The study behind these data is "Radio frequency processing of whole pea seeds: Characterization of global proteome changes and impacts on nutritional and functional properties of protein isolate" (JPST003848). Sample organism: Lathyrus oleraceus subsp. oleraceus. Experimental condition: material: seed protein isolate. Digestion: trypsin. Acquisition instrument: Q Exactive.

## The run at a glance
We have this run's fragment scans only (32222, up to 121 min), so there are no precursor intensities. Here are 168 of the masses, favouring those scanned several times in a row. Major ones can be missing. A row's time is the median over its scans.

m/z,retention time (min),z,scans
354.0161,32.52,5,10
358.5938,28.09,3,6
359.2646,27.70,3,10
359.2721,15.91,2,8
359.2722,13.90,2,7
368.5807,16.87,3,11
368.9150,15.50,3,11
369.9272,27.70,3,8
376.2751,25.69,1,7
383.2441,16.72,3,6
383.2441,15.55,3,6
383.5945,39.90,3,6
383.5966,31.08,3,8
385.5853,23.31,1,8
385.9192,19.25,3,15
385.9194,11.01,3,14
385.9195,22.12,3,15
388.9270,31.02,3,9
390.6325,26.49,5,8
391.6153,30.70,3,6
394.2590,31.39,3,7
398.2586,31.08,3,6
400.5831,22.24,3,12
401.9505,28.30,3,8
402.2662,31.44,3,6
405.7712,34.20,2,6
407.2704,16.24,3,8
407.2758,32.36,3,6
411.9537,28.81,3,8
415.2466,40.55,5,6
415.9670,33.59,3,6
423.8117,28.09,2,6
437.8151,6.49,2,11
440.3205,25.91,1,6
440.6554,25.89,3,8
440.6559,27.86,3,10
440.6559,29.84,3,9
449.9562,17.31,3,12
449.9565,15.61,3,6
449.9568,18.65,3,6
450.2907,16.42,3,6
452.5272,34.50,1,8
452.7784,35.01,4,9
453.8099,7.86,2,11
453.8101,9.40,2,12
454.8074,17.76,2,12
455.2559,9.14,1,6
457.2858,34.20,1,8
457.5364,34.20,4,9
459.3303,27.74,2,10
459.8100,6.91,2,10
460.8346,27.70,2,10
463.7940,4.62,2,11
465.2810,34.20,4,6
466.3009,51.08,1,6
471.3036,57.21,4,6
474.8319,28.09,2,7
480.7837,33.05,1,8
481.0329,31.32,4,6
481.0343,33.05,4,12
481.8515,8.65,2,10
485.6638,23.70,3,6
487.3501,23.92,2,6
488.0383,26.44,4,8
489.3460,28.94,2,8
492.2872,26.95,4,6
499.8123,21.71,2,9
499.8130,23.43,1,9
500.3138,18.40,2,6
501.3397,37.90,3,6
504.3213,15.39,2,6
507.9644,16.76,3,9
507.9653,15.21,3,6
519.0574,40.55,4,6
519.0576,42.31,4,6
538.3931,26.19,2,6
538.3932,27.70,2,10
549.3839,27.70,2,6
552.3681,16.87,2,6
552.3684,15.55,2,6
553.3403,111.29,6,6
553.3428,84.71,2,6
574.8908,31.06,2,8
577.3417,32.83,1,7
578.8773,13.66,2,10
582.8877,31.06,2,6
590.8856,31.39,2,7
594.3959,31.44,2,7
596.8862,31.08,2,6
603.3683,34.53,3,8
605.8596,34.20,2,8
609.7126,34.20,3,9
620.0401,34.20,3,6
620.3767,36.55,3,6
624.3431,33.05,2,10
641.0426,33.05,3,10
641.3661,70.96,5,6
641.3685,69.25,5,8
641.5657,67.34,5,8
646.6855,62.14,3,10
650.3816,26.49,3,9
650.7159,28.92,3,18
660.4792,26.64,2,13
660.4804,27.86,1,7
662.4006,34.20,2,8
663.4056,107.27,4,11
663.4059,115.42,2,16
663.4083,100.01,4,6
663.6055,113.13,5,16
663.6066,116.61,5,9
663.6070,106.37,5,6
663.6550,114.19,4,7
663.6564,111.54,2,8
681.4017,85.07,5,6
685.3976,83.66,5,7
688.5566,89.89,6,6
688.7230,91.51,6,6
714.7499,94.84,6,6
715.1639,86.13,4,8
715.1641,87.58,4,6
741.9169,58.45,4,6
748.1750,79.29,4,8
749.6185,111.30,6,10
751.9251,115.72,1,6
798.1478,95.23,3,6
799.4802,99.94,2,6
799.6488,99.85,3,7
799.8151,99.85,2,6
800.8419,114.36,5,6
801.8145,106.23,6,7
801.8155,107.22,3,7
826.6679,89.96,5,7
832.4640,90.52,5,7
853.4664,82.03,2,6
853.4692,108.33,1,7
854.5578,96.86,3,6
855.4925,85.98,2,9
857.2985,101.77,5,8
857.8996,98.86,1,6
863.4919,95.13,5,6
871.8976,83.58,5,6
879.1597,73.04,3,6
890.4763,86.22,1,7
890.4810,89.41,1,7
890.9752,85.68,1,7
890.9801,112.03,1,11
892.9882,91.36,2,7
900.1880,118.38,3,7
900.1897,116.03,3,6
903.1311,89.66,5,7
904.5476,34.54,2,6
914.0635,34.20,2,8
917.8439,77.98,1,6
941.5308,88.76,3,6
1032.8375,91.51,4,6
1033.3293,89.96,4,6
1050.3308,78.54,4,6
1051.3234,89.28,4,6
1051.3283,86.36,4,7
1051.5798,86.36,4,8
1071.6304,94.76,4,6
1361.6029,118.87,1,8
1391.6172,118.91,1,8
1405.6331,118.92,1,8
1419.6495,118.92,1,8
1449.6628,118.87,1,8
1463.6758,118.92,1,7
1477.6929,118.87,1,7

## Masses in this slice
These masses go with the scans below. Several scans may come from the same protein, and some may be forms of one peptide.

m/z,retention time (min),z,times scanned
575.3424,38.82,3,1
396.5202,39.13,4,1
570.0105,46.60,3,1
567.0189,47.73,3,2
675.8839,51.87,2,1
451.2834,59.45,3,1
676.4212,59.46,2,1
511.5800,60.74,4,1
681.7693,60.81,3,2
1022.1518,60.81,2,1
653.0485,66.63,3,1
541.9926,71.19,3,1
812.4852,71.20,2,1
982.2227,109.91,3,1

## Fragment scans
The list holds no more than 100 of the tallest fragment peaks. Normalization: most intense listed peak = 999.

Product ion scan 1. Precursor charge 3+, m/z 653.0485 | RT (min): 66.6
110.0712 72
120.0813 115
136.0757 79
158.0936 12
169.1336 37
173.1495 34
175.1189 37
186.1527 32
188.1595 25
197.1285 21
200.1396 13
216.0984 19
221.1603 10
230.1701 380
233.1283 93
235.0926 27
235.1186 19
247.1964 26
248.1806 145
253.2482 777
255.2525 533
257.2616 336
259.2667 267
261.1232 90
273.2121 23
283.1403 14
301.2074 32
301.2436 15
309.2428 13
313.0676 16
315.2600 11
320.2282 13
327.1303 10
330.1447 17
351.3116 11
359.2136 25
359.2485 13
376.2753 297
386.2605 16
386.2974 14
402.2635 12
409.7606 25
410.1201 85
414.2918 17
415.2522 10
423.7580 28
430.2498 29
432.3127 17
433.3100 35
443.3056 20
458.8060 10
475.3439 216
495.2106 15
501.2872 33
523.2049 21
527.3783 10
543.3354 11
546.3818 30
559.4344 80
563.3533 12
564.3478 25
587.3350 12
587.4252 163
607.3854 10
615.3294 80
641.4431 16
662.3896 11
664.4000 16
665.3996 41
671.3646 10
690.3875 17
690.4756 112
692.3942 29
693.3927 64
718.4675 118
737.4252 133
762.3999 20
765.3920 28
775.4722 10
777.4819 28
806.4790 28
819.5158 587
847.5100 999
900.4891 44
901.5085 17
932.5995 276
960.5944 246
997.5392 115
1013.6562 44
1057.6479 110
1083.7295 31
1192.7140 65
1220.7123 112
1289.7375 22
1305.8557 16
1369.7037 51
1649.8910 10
Marked peaks:
y1 +K[+229.1629]	376.28
y2 +V	475.34
y4 +C[+45.9877]I	737.43
y5 +Y	900.49
y6 +P	997.54
b1 +[+229.1629]-K[+229.1629]	587.43
b2 +M	718.47
b3 +E	847.51
b4 +I	960.59
b5 +P	1057.65
b6 +Y	1220.71
b7 +C[+45.9877]	1369.70
y1-17	359.25
b3-18(2+)	415.25
a1	559.43
a2	690.48
a3	819.52
a4	932.60
a6	1192.71
internal PY-28	233.13
internal PY	261.12
internal YC[+45.9877]	313.07
internal PYC[+45.9877]	410.12
internal IPYC[+45.9877]	523.20
immonium Y	136.08
whole tag	230.17
Ranking:
1) [+229.1629]-K[+229.1629]MEIPYC[+45.9877]IVK[+229.1629] (0.90)

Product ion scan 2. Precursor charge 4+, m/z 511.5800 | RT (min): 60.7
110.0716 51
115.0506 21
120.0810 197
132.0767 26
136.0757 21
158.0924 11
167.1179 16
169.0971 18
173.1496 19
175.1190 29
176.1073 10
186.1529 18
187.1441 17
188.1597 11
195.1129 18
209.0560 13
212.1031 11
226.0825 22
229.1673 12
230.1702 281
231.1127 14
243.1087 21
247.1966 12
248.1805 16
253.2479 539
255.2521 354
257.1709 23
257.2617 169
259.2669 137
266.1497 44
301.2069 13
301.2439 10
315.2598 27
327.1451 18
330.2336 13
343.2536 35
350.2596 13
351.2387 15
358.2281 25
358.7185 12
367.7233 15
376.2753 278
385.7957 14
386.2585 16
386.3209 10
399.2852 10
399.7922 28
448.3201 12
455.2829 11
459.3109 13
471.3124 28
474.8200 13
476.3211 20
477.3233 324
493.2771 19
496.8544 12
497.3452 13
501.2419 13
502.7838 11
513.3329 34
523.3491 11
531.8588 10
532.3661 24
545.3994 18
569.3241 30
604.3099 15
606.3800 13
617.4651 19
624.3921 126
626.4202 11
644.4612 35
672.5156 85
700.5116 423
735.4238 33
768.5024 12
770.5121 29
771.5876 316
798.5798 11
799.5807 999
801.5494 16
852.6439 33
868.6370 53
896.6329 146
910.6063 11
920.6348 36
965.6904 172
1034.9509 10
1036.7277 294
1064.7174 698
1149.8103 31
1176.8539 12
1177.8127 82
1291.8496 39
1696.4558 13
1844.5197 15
Marked peaks:
y1 +K[TMT6plex]	376.28
y2 +T	477.32
y3 +F	624.39
b1 +[TMT6plex]-L	343.25
b2 +K[TMT6plex]	700.51
b3 +V	799.58
b4 +P	896.63
b5(2+) +P	497.35
b6 +A	1064.72
b7 +L	1177.81
b8 +N	1291.85
y2-18	459.31
y3-18	606.38
y4-17	735.42
y4-18(2+)	367.72
a1	315.26
a2	672.52
a3	771.59
a4	868.64
a6	1036.73
a7	1149.81
internal PP-28	167.12
internal PA	169.10
internal PP	195.11
internal NQ	243.11
internal PPA	266.15
internal PPALN	493.28
immonium F	120.08
whole tag	230.17
Ranking:
1) [TMT6plex]-LK[TMT6plex]VPPALNQFTK[TMT6plex] (0.99)

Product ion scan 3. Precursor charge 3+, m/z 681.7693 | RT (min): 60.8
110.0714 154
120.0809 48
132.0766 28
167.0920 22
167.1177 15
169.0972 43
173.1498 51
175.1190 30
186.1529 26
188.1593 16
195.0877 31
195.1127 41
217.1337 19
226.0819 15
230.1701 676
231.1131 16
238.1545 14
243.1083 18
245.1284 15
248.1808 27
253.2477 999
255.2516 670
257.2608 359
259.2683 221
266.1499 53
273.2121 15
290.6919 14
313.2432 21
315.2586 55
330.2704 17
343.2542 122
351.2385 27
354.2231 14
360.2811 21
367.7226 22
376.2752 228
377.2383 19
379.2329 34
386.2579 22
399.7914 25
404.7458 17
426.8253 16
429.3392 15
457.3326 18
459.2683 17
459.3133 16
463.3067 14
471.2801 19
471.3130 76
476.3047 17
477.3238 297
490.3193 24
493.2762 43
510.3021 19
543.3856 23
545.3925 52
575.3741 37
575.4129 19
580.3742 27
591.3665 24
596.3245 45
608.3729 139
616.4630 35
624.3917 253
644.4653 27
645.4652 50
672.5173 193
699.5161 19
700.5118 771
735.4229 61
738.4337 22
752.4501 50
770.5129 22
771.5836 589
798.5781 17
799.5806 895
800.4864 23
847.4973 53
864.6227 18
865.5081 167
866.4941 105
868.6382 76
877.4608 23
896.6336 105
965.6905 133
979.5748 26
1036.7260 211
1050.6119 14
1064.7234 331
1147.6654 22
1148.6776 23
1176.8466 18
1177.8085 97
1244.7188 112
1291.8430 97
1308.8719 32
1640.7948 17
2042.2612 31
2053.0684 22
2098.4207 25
Same neutral mass as scan 2, at another charge and at about the same time. The peaks in common include that scan's b3, b4, b6, b7, b8, y1, y2 and y3.
Marked peaks:
y1 +K[TMT6plex]	376.28
y2 +T	477.32
y3 +F	624.39
y4 +Q	752.45
y5 +N	866.49
y6 +L	979.57
y7 +A	1050.61
y8 +P	1147.67
y9 +P	1244.72
b1 +[TMT6plex]-L	343.25
b2 +K[TMT6plex]	700.51
b3 +V	799.58
b4 +P	896.63
b6 +PA	1064.72
b7 +L	1177.81
b8 +N	1291.84
y2-18	459.31
y4-17	735.42
y4-18(2+)	367.72
a1	315.26
a2	672.52
a3	771.58
a4	868.64
a6	1036.73
internal PP-28	167.12
internal PA	169.10
internal PP	195.11
internal NQ	243.11
internal PPA	266.15
internal PPAL	379.23
internal K[TMT6plex]V-28	429.34
internal K[TMT6plex]V	457.33
internal PPALN	493.28
immonium F	120.08
whole tag	230.17
y8+i	1148.68
Ranking:
1) [TMT6plex]-LK[TMT6plex]VPPALNQFTK[TMT6plex] (0.99)

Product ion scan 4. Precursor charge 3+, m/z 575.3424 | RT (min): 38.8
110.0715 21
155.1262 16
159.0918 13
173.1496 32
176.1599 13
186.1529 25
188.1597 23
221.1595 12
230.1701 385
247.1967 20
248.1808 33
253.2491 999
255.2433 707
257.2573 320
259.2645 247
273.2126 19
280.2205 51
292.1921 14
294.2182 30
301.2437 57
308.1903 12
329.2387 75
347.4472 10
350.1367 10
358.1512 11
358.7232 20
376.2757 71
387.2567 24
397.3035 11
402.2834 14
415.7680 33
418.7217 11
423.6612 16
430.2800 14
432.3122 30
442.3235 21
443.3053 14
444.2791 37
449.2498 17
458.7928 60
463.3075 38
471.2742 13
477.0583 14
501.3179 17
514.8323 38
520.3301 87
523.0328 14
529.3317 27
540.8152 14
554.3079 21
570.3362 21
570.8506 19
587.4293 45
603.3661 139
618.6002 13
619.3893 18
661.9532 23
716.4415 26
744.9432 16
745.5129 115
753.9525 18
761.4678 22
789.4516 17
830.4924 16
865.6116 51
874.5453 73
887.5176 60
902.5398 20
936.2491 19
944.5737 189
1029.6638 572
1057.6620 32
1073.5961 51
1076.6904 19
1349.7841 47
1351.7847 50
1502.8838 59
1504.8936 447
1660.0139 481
Marked peaks:
y1 +K[TMT6plex]	376.28
y2 +S	463.31
y3 +G	520.33
b1 +[TMT6plex]-K[TMT6plex]	587.43
b1(2+)	294.22
b2(2+) +W	387.26
b3(2+) +G	415.77
b4(2+) +G	444.28
b5 +G	944.57
b6 +I	1057.66
b6(2+)	529.33
y4-64	603.37
y7-64	830.49
y8-64	887.52
y9-64	1073.60
a2	745.51
a6	1029.66
immonium W	159.09
whole tag	230.17
Ranking:
1) [TMT6plex]-K[TMT6plex]WGGGIM[Oxidation]GSK[TMT6plex] (0.90)

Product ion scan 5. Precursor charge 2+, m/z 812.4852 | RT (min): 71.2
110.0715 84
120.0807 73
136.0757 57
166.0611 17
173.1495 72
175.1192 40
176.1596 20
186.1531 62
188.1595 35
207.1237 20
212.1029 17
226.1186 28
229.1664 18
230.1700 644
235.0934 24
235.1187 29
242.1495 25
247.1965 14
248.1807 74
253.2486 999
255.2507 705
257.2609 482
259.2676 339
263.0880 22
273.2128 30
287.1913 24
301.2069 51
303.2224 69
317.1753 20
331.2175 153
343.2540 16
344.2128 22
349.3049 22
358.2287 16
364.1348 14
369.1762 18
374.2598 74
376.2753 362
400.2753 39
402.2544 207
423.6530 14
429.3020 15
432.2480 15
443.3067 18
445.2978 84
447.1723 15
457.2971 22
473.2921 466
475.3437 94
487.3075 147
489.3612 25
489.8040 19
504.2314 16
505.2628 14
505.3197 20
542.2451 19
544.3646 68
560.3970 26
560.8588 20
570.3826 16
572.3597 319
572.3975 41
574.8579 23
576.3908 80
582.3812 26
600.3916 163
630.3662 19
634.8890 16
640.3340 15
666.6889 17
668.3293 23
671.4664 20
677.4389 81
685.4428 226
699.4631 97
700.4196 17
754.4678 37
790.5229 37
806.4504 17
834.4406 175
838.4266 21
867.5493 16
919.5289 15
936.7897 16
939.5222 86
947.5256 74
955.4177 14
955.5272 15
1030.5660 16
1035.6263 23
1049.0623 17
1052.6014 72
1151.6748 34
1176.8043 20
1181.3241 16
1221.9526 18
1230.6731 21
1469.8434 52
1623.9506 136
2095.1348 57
Marked peaks:
y1 +K[+229.1629]	376.28
y2 +V	475.34
y3 +T	576.39
y4 +T	677.44
y5 +L	790.52
y6 +C[+45.9877]	939.52
y7 +L	1052.60
y8 +V	1151.67
b1 +[+229.1629]-T	331.22
b2 +A	402.25
b3 +A	473.29
b4 +V	572.36
b5 +L	685.44
b6 +C[+45.9877]	834.44
b7 +L	947.53
b8-18	1030.57
b10-18	1230.67
a1	303.22
a2	374.26
a3	445.30
a4	544.36
a6	806.45
a7	919.53
precursor	1623.95
internal AAV	242.15
internal C[+45.9877]LT	364.13
whole tag	230.17
Ranking:
1) [+229.1629]-TAAVLC[+45.9877]LTTVK[+229.1629] (0.90)

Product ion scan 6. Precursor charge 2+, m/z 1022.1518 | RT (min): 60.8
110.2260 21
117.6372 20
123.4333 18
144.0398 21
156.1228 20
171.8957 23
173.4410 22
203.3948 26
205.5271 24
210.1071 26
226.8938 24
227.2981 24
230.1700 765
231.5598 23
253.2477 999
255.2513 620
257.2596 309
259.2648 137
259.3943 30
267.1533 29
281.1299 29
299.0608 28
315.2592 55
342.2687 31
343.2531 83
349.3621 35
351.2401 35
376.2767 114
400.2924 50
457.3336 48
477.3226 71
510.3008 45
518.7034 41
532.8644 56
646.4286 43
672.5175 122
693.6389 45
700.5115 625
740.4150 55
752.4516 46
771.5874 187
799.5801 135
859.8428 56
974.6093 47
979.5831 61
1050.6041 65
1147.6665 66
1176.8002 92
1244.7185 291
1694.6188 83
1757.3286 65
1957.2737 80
The same neutral mass as scan 2, at another charge and at about the same time. Shared peaks include scan 2's b1, b2, b3, y1 and y2.
Marked peaks:
y1 +K[TMT6plex]	376.28
y2 +T	477.32
y4 +QF	752.45
y6 +LN	979.58
y7 +A	1050.60
y8 +P	1147.67
y9 +P	1244.72
b1 +[TMT6plex]-L	343.25
b2 +K[TMT6plex]	700.51
b3 +V	799.58
b6(2+) +PPA	532.86
b8(2+) +LN	646.43
a1	315.26
a2	672.52
a3	771.59
whole tag	230.17
Ranking:
1) [TMT6plex]-LK[TMT6plex]VPPALNQFTK[TMT6plex] (0.99)

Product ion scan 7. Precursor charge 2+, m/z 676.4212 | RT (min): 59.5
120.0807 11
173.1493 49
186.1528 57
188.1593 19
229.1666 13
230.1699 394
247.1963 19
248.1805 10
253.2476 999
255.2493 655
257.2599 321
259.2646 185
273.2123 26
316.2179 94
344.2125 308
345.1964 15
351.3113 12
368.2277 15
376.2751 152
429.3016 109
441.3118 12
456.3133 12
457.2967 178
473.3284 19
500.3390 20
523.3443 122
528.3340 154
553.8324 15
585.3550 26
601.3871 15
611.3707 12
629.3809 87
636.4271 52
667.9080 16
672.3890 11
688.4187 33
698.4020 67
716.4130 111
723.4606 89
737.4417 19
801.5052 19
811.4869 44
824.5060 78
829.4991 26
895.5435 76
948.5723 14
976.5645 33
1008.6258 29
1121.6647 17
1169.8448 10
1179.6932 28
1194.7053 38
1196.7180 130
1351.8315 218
Marked peaks:
y1 +K[TMT6plex]	376.28
y2 +F	523.34
y3 +L	636.43
y4 +S	723.46
y5 +T	824.51
y6 +A	895.54
y7 +L	1008.63
b1 +[TMT6plex]-N	344.21
b2 +L	457.30
b3 +A	528.33
b4 +T	629.38
b5 +S	716.41
b6 +L	829.50
b7 +F	976.56
b4-18	611.37
b5-18	698.40
b6-18	811.49
a1	316.22
a2	429.30
a3	500.34
a4	601.39
a5	688.42
a6	801.51
a7	948.57
precursor-17(2+)	667.91
precursor	1351.83
immonium F	120.08
whole tag	230.17
Ranking:
1) [TMT6plex]-NLATSLFK[TMT6plex] (0.99)

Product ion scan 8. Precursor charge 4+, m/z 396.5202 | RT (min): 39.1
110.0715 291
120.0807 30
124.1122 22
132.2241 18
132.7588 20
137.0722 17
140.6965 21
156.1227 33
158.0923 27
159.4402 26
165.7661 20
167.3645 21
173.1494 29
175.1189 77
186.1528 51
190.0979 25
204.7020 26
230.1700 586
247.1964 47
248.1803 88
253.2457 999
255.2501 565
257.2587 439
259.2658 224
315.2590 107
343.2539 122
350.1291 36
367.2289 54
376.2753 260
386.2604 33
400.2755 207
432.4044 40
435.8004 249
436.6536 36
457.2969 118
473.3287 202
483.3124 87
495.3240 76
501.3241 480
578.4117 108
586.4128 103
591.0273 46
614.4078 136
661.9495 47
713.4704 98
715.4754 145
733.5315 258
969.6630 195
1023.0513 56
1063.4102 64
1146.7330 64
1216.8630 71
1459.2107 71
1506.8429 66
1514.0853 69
Marked peaks:
y1 +K[TMT6plex]	376.28
y2 +K[TMT6plex]	733.53
y3(2+) +H	435.80
y4 +V	969.66
b1 +[TMT6plex]-L	343.25
b2 +G	400.28
b3 +T	501.32
b4 +I	614.41
b5 +V	713.47
b3-18	483.31
a1	315.26
a3	473.33
a4	586.41
immonium H	110.07
whole tag	230.17
Ranking:
1) [TMT6plex]-LGTIVHK[TMT6plex]K[TMT6plex] (0.99)

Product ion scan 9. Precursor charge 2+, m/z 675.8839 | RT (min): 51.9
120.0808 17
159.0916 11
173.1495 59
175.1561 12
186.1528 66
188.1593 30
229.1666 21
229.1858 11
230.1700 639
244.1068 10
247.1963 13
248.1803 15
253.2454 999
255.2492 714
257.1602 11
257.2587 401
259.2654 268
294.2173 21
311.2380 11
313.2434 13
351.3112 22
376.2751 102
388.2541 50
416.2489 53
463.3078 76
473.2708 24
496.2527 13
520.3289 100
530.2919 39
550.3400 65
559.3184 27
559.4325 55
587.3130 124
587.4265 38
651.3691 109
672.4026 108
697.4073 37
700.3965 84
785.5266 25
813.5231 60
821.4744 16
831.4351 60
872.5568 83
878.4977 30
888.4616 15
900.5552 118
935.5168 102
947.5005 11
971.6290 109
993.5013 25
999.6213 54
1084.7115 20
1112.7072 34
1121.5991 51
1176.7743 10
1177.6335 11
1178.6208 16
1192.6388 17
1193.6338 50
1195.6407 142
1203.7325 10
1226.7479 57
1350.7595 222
Against scan 4, this peptide measures about 373.25 Da lighter. The peaks in common include that scan's y1, y2 and y3.
Marked peaks:
y1 +K[TMT6plex]	376.28
y2 +S	463.31
y3 +G	520.33
y4 +M	651.37
y6 +GI	821.47
y7 +G	878.50
y8 +G	935.52
b1 +[TMT6plex]-W	416.25
b2 +G	473.27
b3 +G	530.29
b4 +G	587.31
b5 +I	700.40
b6 +M	831.44
b7 +G	888.46
a1	388.25
a4	559.32
a5	672.40
precursor	1350.76
immonium W	159.09
whole tag	230.17
Ranking:
1) [TMT6plex]-WGGGIMGSK[TMT6plex] (0.99)
Further peaks fit a co-eluting peptide: [TMT6plex]-K[TMT6plex]PESVLNTFSSK[TMT6plex] (3+), giving y3 550.34, y4 697.41, b3 813.52, b4 900.56, b5 999.62, b6 1112.71, b7 1226.75

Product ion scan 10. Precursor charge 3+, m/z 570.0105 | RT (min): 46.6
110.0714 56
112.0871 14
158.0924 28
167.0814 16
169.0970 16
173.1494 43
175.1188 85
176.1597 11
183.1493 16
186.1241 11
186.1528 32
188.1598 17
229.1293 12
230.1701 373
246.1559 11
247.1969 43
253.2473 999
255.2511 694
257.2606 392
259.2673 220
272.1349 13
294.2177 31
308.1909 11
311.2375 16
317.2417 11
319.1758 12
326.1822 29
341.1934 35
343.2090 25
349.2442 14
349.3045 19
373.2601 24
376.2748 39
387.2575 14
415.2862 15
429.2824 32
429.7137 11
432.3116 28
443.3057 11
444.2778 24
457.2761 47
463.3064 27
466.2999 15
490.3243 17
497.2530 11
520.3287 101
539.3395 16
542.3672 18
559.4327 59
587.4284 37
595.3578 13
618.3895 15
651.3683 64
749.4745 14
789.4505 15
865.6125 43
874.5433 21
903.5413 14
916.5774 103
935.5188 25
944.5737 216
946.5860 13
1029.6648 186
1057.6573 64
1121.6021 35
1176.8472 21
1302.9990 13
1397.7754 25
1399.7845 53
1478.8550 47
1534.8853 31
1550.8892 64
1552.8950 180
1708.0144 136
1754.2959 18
Relative to scan 4, the neutral mass is about 16.00 Da lighter. Shared peaks include that scan's b1(2+), b2(2+), b4(2+), b5, b6, y1, y2 and y3.
Marked peaks:
y1 +K[TMT6plex]	376.27
y2 +S	463.31
y3 +G	520.33
y4 +M	651.37
y8	935.52
y9 +W	1121.60
b1 +[TMT6plex]-K[TMT6plex]	587.43
b1(2+)	294.22
b2(2+) +W	387.26
b4(2+) +GG	444.28
b5 +G	944.57
b6 +I	1057.66
a1	559.43
a5	916.58
a6	1029.66
precursor	1708.01
whole tag	230.17
Ranking:
1) [TMT6plex]-K[TMT6plex]WGGGIMGSK[TMT6plex] (0.90)

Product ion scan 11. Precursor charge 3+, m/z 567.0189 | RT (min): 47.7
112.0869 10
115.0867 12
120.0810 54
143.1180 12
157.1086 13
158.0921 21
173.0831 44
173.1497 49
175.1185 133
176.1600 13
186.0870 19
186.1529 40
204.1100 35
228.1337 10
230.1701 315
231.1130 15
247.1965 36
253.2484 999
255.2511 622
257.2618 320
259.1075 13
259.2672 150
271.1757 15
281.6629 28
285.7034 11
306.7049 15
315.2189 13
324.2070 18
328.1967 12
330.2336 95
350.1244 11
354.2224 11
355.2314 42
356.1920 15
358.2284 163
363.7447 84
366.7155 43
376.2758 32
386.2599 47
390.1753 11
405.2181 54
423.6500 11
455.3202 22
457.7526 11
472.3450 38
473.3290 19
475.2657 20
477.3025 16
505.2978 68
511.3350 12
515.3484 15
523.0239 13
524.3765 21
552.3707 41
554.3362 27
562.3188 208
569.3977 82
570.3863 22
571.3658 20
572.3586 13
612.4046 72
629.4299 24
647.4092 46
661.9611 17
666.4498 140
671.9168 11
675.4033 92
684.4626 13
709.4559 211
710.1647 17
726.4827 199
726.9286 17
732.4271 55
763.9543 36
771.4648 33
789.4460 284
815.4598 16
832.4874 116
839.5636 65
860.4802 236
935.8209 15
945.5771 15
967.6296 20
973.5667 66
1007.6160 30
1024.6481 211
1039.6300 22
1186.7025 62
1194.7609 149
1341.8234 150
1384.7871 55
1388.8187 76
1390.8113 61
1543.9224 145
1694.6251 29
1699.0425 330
Marked peaks:
y1 +R	175.12
y3 +PK[TMT6plex]	629.43
y3(2+)	315.22
y4 +P	726.48
y4(2+)	363.74
y5 +L	839.56
y7 +GA	967.63
y8 +G	1024.65
y10 +GI	1194.76
y11 +F	1341.82
b1 +[TMT6plex]-Q	358.23
b2 +F	505.30
b3 +G	562.32
b4 +I	675.40
b5 +G	732.43
b6 +G	789.45
b7 +A	860.48
b8 +L	973.57
y1-18	157.11
y1-17	158.09
y2-17	515.35
y3-17	612.40
y3-17(2+)	306.70
y4-17	709.46
y4-17(2+)	355.23
y8-17	1007.62
a1	330.23
a2	477.30
a4	647.41
a7	832.49
a8	945.58
precursor	1699.04
internal GGA	186.09
internal GIG	228.13
internal PPK[TMT6plex]	552.37
immonium R-17	112.09
immonium F	120.08
whole tag	230.17
Ranking:
1) [TMT6plex]-QFGIGGALPPK[TMT6plex]R (0.99)

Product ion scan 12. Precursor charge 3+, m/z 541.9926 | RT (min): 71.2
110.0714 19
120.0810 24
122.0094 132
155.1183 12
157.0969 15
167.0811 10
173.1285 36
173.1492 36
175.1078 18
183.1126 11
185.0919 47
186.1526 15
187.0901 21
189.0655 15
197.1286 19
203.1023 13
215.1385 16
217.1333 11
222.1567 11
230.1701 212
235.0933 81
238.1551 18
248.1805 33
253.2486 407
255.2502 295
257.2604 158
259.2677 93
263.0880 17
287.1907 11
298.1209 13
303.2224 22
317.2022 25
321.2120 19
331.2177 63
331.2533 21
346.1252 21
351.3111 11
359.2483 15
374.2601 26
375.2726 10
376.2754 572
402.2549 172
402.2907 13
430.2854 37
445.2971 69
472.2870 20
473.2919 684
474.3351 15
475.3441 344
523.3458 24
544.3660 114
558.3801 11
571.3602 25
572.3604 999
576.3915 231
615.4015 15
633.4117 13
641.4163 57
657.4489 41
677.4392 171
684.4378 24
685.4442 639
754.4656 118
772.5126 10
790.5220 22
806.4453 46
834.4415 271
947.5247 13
Same neutral mass as scan 5, in a different charge state and at about the same time. The peaks in common include that scan's b5, b6, b7, y1, y2, y3, y4 and y5.
Marked peaks:
y1 +K[+229.1629]	376.28
y2 +V	475.34
y3 +T	576.39
y4 +T	677.44
y5 +L	790.52
b1 +[+229.1629]-T	331.22
b2 +A	402.25
b3 +A	473.29
b4 +V	572.36
b5 +L	685.44
b6 +C[+45.9877]	834.44
b7 +L	947.52
y1-17	359.25
y3-18	558.38
y5-18	772.51
a1	303.22
a2	374.26
a3	445.30
a4	544.37
a5	657.45
a6	806.45
internal TT-28	175.11
internal TT-18	185.09
internal LT-18	197.13
internal TT	203.10
internal LT	215.14
internal LC[+45.9877]-28	235.09
internal LC[+45.9877]	263.09
whole tag	230.17
Ranking:
1) [+229.1629]-TAAVLC[+45.9877]LTTVK[+229.1629] (0.90)

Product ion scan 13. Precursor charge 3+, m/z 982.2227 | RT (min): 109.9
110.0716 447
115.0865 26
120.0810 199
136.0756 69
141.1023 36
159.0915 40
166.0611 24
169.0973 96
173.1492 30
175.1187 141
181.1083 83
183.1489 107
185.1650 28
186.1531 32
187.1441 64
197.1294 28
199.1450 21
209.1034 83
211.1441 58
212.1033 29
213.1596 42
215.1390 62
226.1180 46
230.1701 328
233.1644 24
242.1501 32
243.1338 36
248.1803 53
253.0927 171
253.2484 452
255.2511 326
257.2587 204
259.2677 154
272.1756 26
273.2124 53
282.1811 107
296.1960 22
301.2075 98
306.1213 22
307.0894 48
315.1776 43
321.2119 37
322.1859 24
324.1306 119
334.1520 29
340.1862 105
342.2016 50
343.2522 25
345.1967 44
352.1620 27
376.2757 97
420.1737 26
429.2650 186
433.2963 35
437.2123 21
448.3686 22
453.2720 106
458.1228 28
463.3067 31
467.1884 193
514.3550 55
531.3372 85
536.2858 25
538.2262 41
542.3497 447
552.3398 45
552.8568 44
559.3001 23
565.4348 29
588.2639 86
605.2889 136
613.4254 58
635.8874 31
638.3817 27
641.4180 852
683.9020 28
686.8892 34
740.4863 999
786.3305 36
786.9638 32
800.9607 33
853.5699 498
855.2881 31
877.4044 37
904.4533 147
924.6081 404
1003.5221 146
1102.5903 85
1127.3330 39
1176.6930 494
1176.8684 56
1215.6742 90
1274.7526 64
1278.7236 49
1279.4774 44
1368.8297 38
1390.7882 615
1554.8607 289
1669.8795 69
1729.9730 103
Marked peaks:
y1 +R	175.12
y5	605.29
y7 +WL	904.45
y8 +V	1003.52
y9 +V	1102.59
y10 +L	1215.67
y13 +PIE	1554.86
y14 +D	1669.88
b1 +[+229.1629]-A	301.21
b2 +Q	429.27
b3 +L	542.35
b4 +V	641.42
b5 +V	740.49
b6 +I	853.57
b7 +A	924.61
b8(2+) +H	531.34
b9 +D	1176.69
b10(2+) +V	638.38
b11 +D	1390.79
b13(2+) +PI	800.96
b14 +E	1729.97
y2-17	307.09
y3-17	420.17
y5-17	588.26
b11-18(2+)	686.89
a1	273.21
a3	514.36
a4	613.43
internal PA-28	141.10
internal PA	169.10
internal AH-28	181.11
internal PI-28	183.15
internal LV-28	185.17
internal VV	199.15
internal AH	209.10
internal PI	211.14
internal LV	213.16
internal IE-28	215.14
internal QL	242.15
internal IE	243.13
internal HD	253.09
internal LPA	282.18
internal IAH	322.19
internal AHD	324.13
internal PIE	340.19
internal ELV	342.20
internal HDV	352.16
internal IAHD	437.21
internal PIEL	453.27
internal HDVD	467.19
internal PIELV	552.34
immonium H	110.07
immonium W	159.09
whole tag	230.17
Ranking:
1) [+229.1629]-AQLVVIAHDVDPIELVVWLPALC[+45.9877]R (0.90)

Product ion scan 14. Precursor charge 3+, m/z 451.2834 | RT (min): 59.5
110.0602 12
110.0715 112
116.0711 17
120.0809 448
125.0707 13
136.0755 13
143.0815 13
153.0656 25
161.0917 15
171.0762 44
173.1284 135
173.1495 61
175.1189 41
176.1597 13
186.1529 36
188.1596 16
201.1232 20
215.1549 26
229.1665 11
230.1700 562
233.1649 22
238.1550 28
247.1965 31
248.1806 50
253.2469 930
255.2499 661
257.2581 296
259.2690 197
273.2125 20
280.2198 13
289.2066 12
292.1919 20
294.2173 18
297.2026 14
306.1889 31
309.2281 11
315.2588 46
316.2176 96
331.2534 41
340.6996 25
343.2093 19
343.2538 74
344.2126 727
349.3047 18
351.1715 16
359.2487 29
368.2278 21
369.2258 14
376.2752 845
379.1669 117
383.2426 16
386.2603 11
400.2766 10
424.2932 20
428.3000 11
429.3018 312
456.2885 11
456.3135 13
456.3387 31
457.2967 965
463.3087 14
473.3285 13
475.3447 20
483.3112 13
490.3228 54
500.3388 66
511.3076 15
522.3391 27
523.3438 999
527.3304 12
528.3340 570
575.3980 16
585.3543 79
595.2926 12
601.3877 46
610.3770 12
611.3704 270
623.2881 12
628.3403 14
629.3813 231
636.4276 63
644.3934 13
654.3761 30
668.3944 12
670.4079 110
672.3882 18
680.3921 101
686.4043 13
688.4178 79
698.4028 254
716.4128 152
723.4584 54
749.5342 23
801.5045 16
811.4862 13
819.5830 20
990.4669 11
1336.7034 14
Same neutral mass as scan 7, in a different charge state and at about the same time. Shared peaks include that scan's b2, b3, b4, b5, y1, y2, y3 and y4.
Marked peaks:
y1 +K[TMT6plex]	376.28
y2 +F	523.34
y3 +L	636.43
y4 +S	723.46
b1 +[TMT6plex]-N	344.21
b2 +L	457.30
b3 +A	528.33
b4 +T	629.38
b5 +S	716.41
y1-17	359.25
b3-17	511.31
b4-18	611.37
b5-18	698.40
b6-18	811.49
a1	316.22
a2	429.30
a3	500.34
a4	601.39
a5	688.42
internal SL-28	173.13
internal SL	201.12
immonium F	120.08
whole tag	230.17
Ranking:
1) [TMT6plex]-NLATSLFK[TMT6plex] (0.99)

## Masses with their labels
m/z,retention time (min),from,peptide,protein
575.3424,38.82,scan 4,[TMT6plex]-K[TMT6plex]WGGGIM[Oxidation]GSK[TMT6plex],60S ribosomal protein L7a (A0A9D4Y1A7)
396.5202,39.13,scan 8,[TMT6plex]-LGTIVHK[TMT6plex]K[TMT6plex],60S ribosomal protein L7a (A0A9D4Y1A7)
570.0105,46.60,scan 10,[TMT6plex]-K[TMT6plex]WGGGIMGSK[TMT6plex],60S ribosomal protein L7a (A0A9D4Y1A7)
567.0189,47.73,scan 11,[TMT6plex]-QFGIGGALPPK[TMT6plex]R,60S ribosomal protein L7a (A0A9D4Y1A7)
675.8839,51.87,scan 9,[TMT6plex]-WGGGIMGSK[TMT6plex],60S ribosomal protein L7a (A0A9D4Y1A7)
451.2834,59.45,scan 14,[TMT6plex]-NLATSLFK[TMT6plex],a variant or close relative of 60S ribosomal protein L7a (A0A9D4Y1A7)
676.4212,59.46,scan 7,[TMT6plex]-NLATSLFK[TMT6plex],a variant or close relative of 60S ribosomal protein L7a (A0A9D4Y1A7)
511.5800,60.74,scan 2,[TMT6plex]-LK[TMT6plex]VPPALNQFTK[TMT6plex],60S ribosomal protein L7a (A0A9D4Y1A7)
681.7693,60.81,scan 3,[TMT6plex]-LK[TMT6plex]VPPALNQFTK[TMT6plex],60S ribosomal protein L7a (A0A9D4Y1A7)
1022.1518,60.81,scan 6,[TMT6plex]-LK[TMT6plex]VPPALNQFTK[TMT6plex],60S ribosomal protein L7a (A0A9D4Y1A7)
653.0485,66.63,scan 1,[+229.1629]-K[+229.1629]MEIPYC[+45.9877]IVK[+229.1629],60S ribosomal protein L7a (A0A9D4Y1A7)
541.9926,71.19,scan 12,[+229.1629]-TAAVLC[+45.9877]LTTVK[+229.1629],60S ribosomal protein L7a (A0A9D4Y1A7)
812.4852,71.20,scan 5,[+229.1629]-TAAVLC[+45.9877]LTTVK[+229.1629],60S ribosomal protein L7a (A0A9D4Y1A7)
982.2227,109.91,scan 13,[+229.1629]-AQLVVIAHDVDPIELVVWLPALC[+45.9877]R,60S ribosomal protein L7a (A0A9D4Y1A7)

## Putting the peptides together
- Scans 1, 2, 3, 4, 5, 6, 7, 8, 9, 10, 11, 12, 13 and 14: 9 peptides of 60S ribosomal protein L7a (KIW84_035435, A0A9D4Y1A7) or of its close relatives.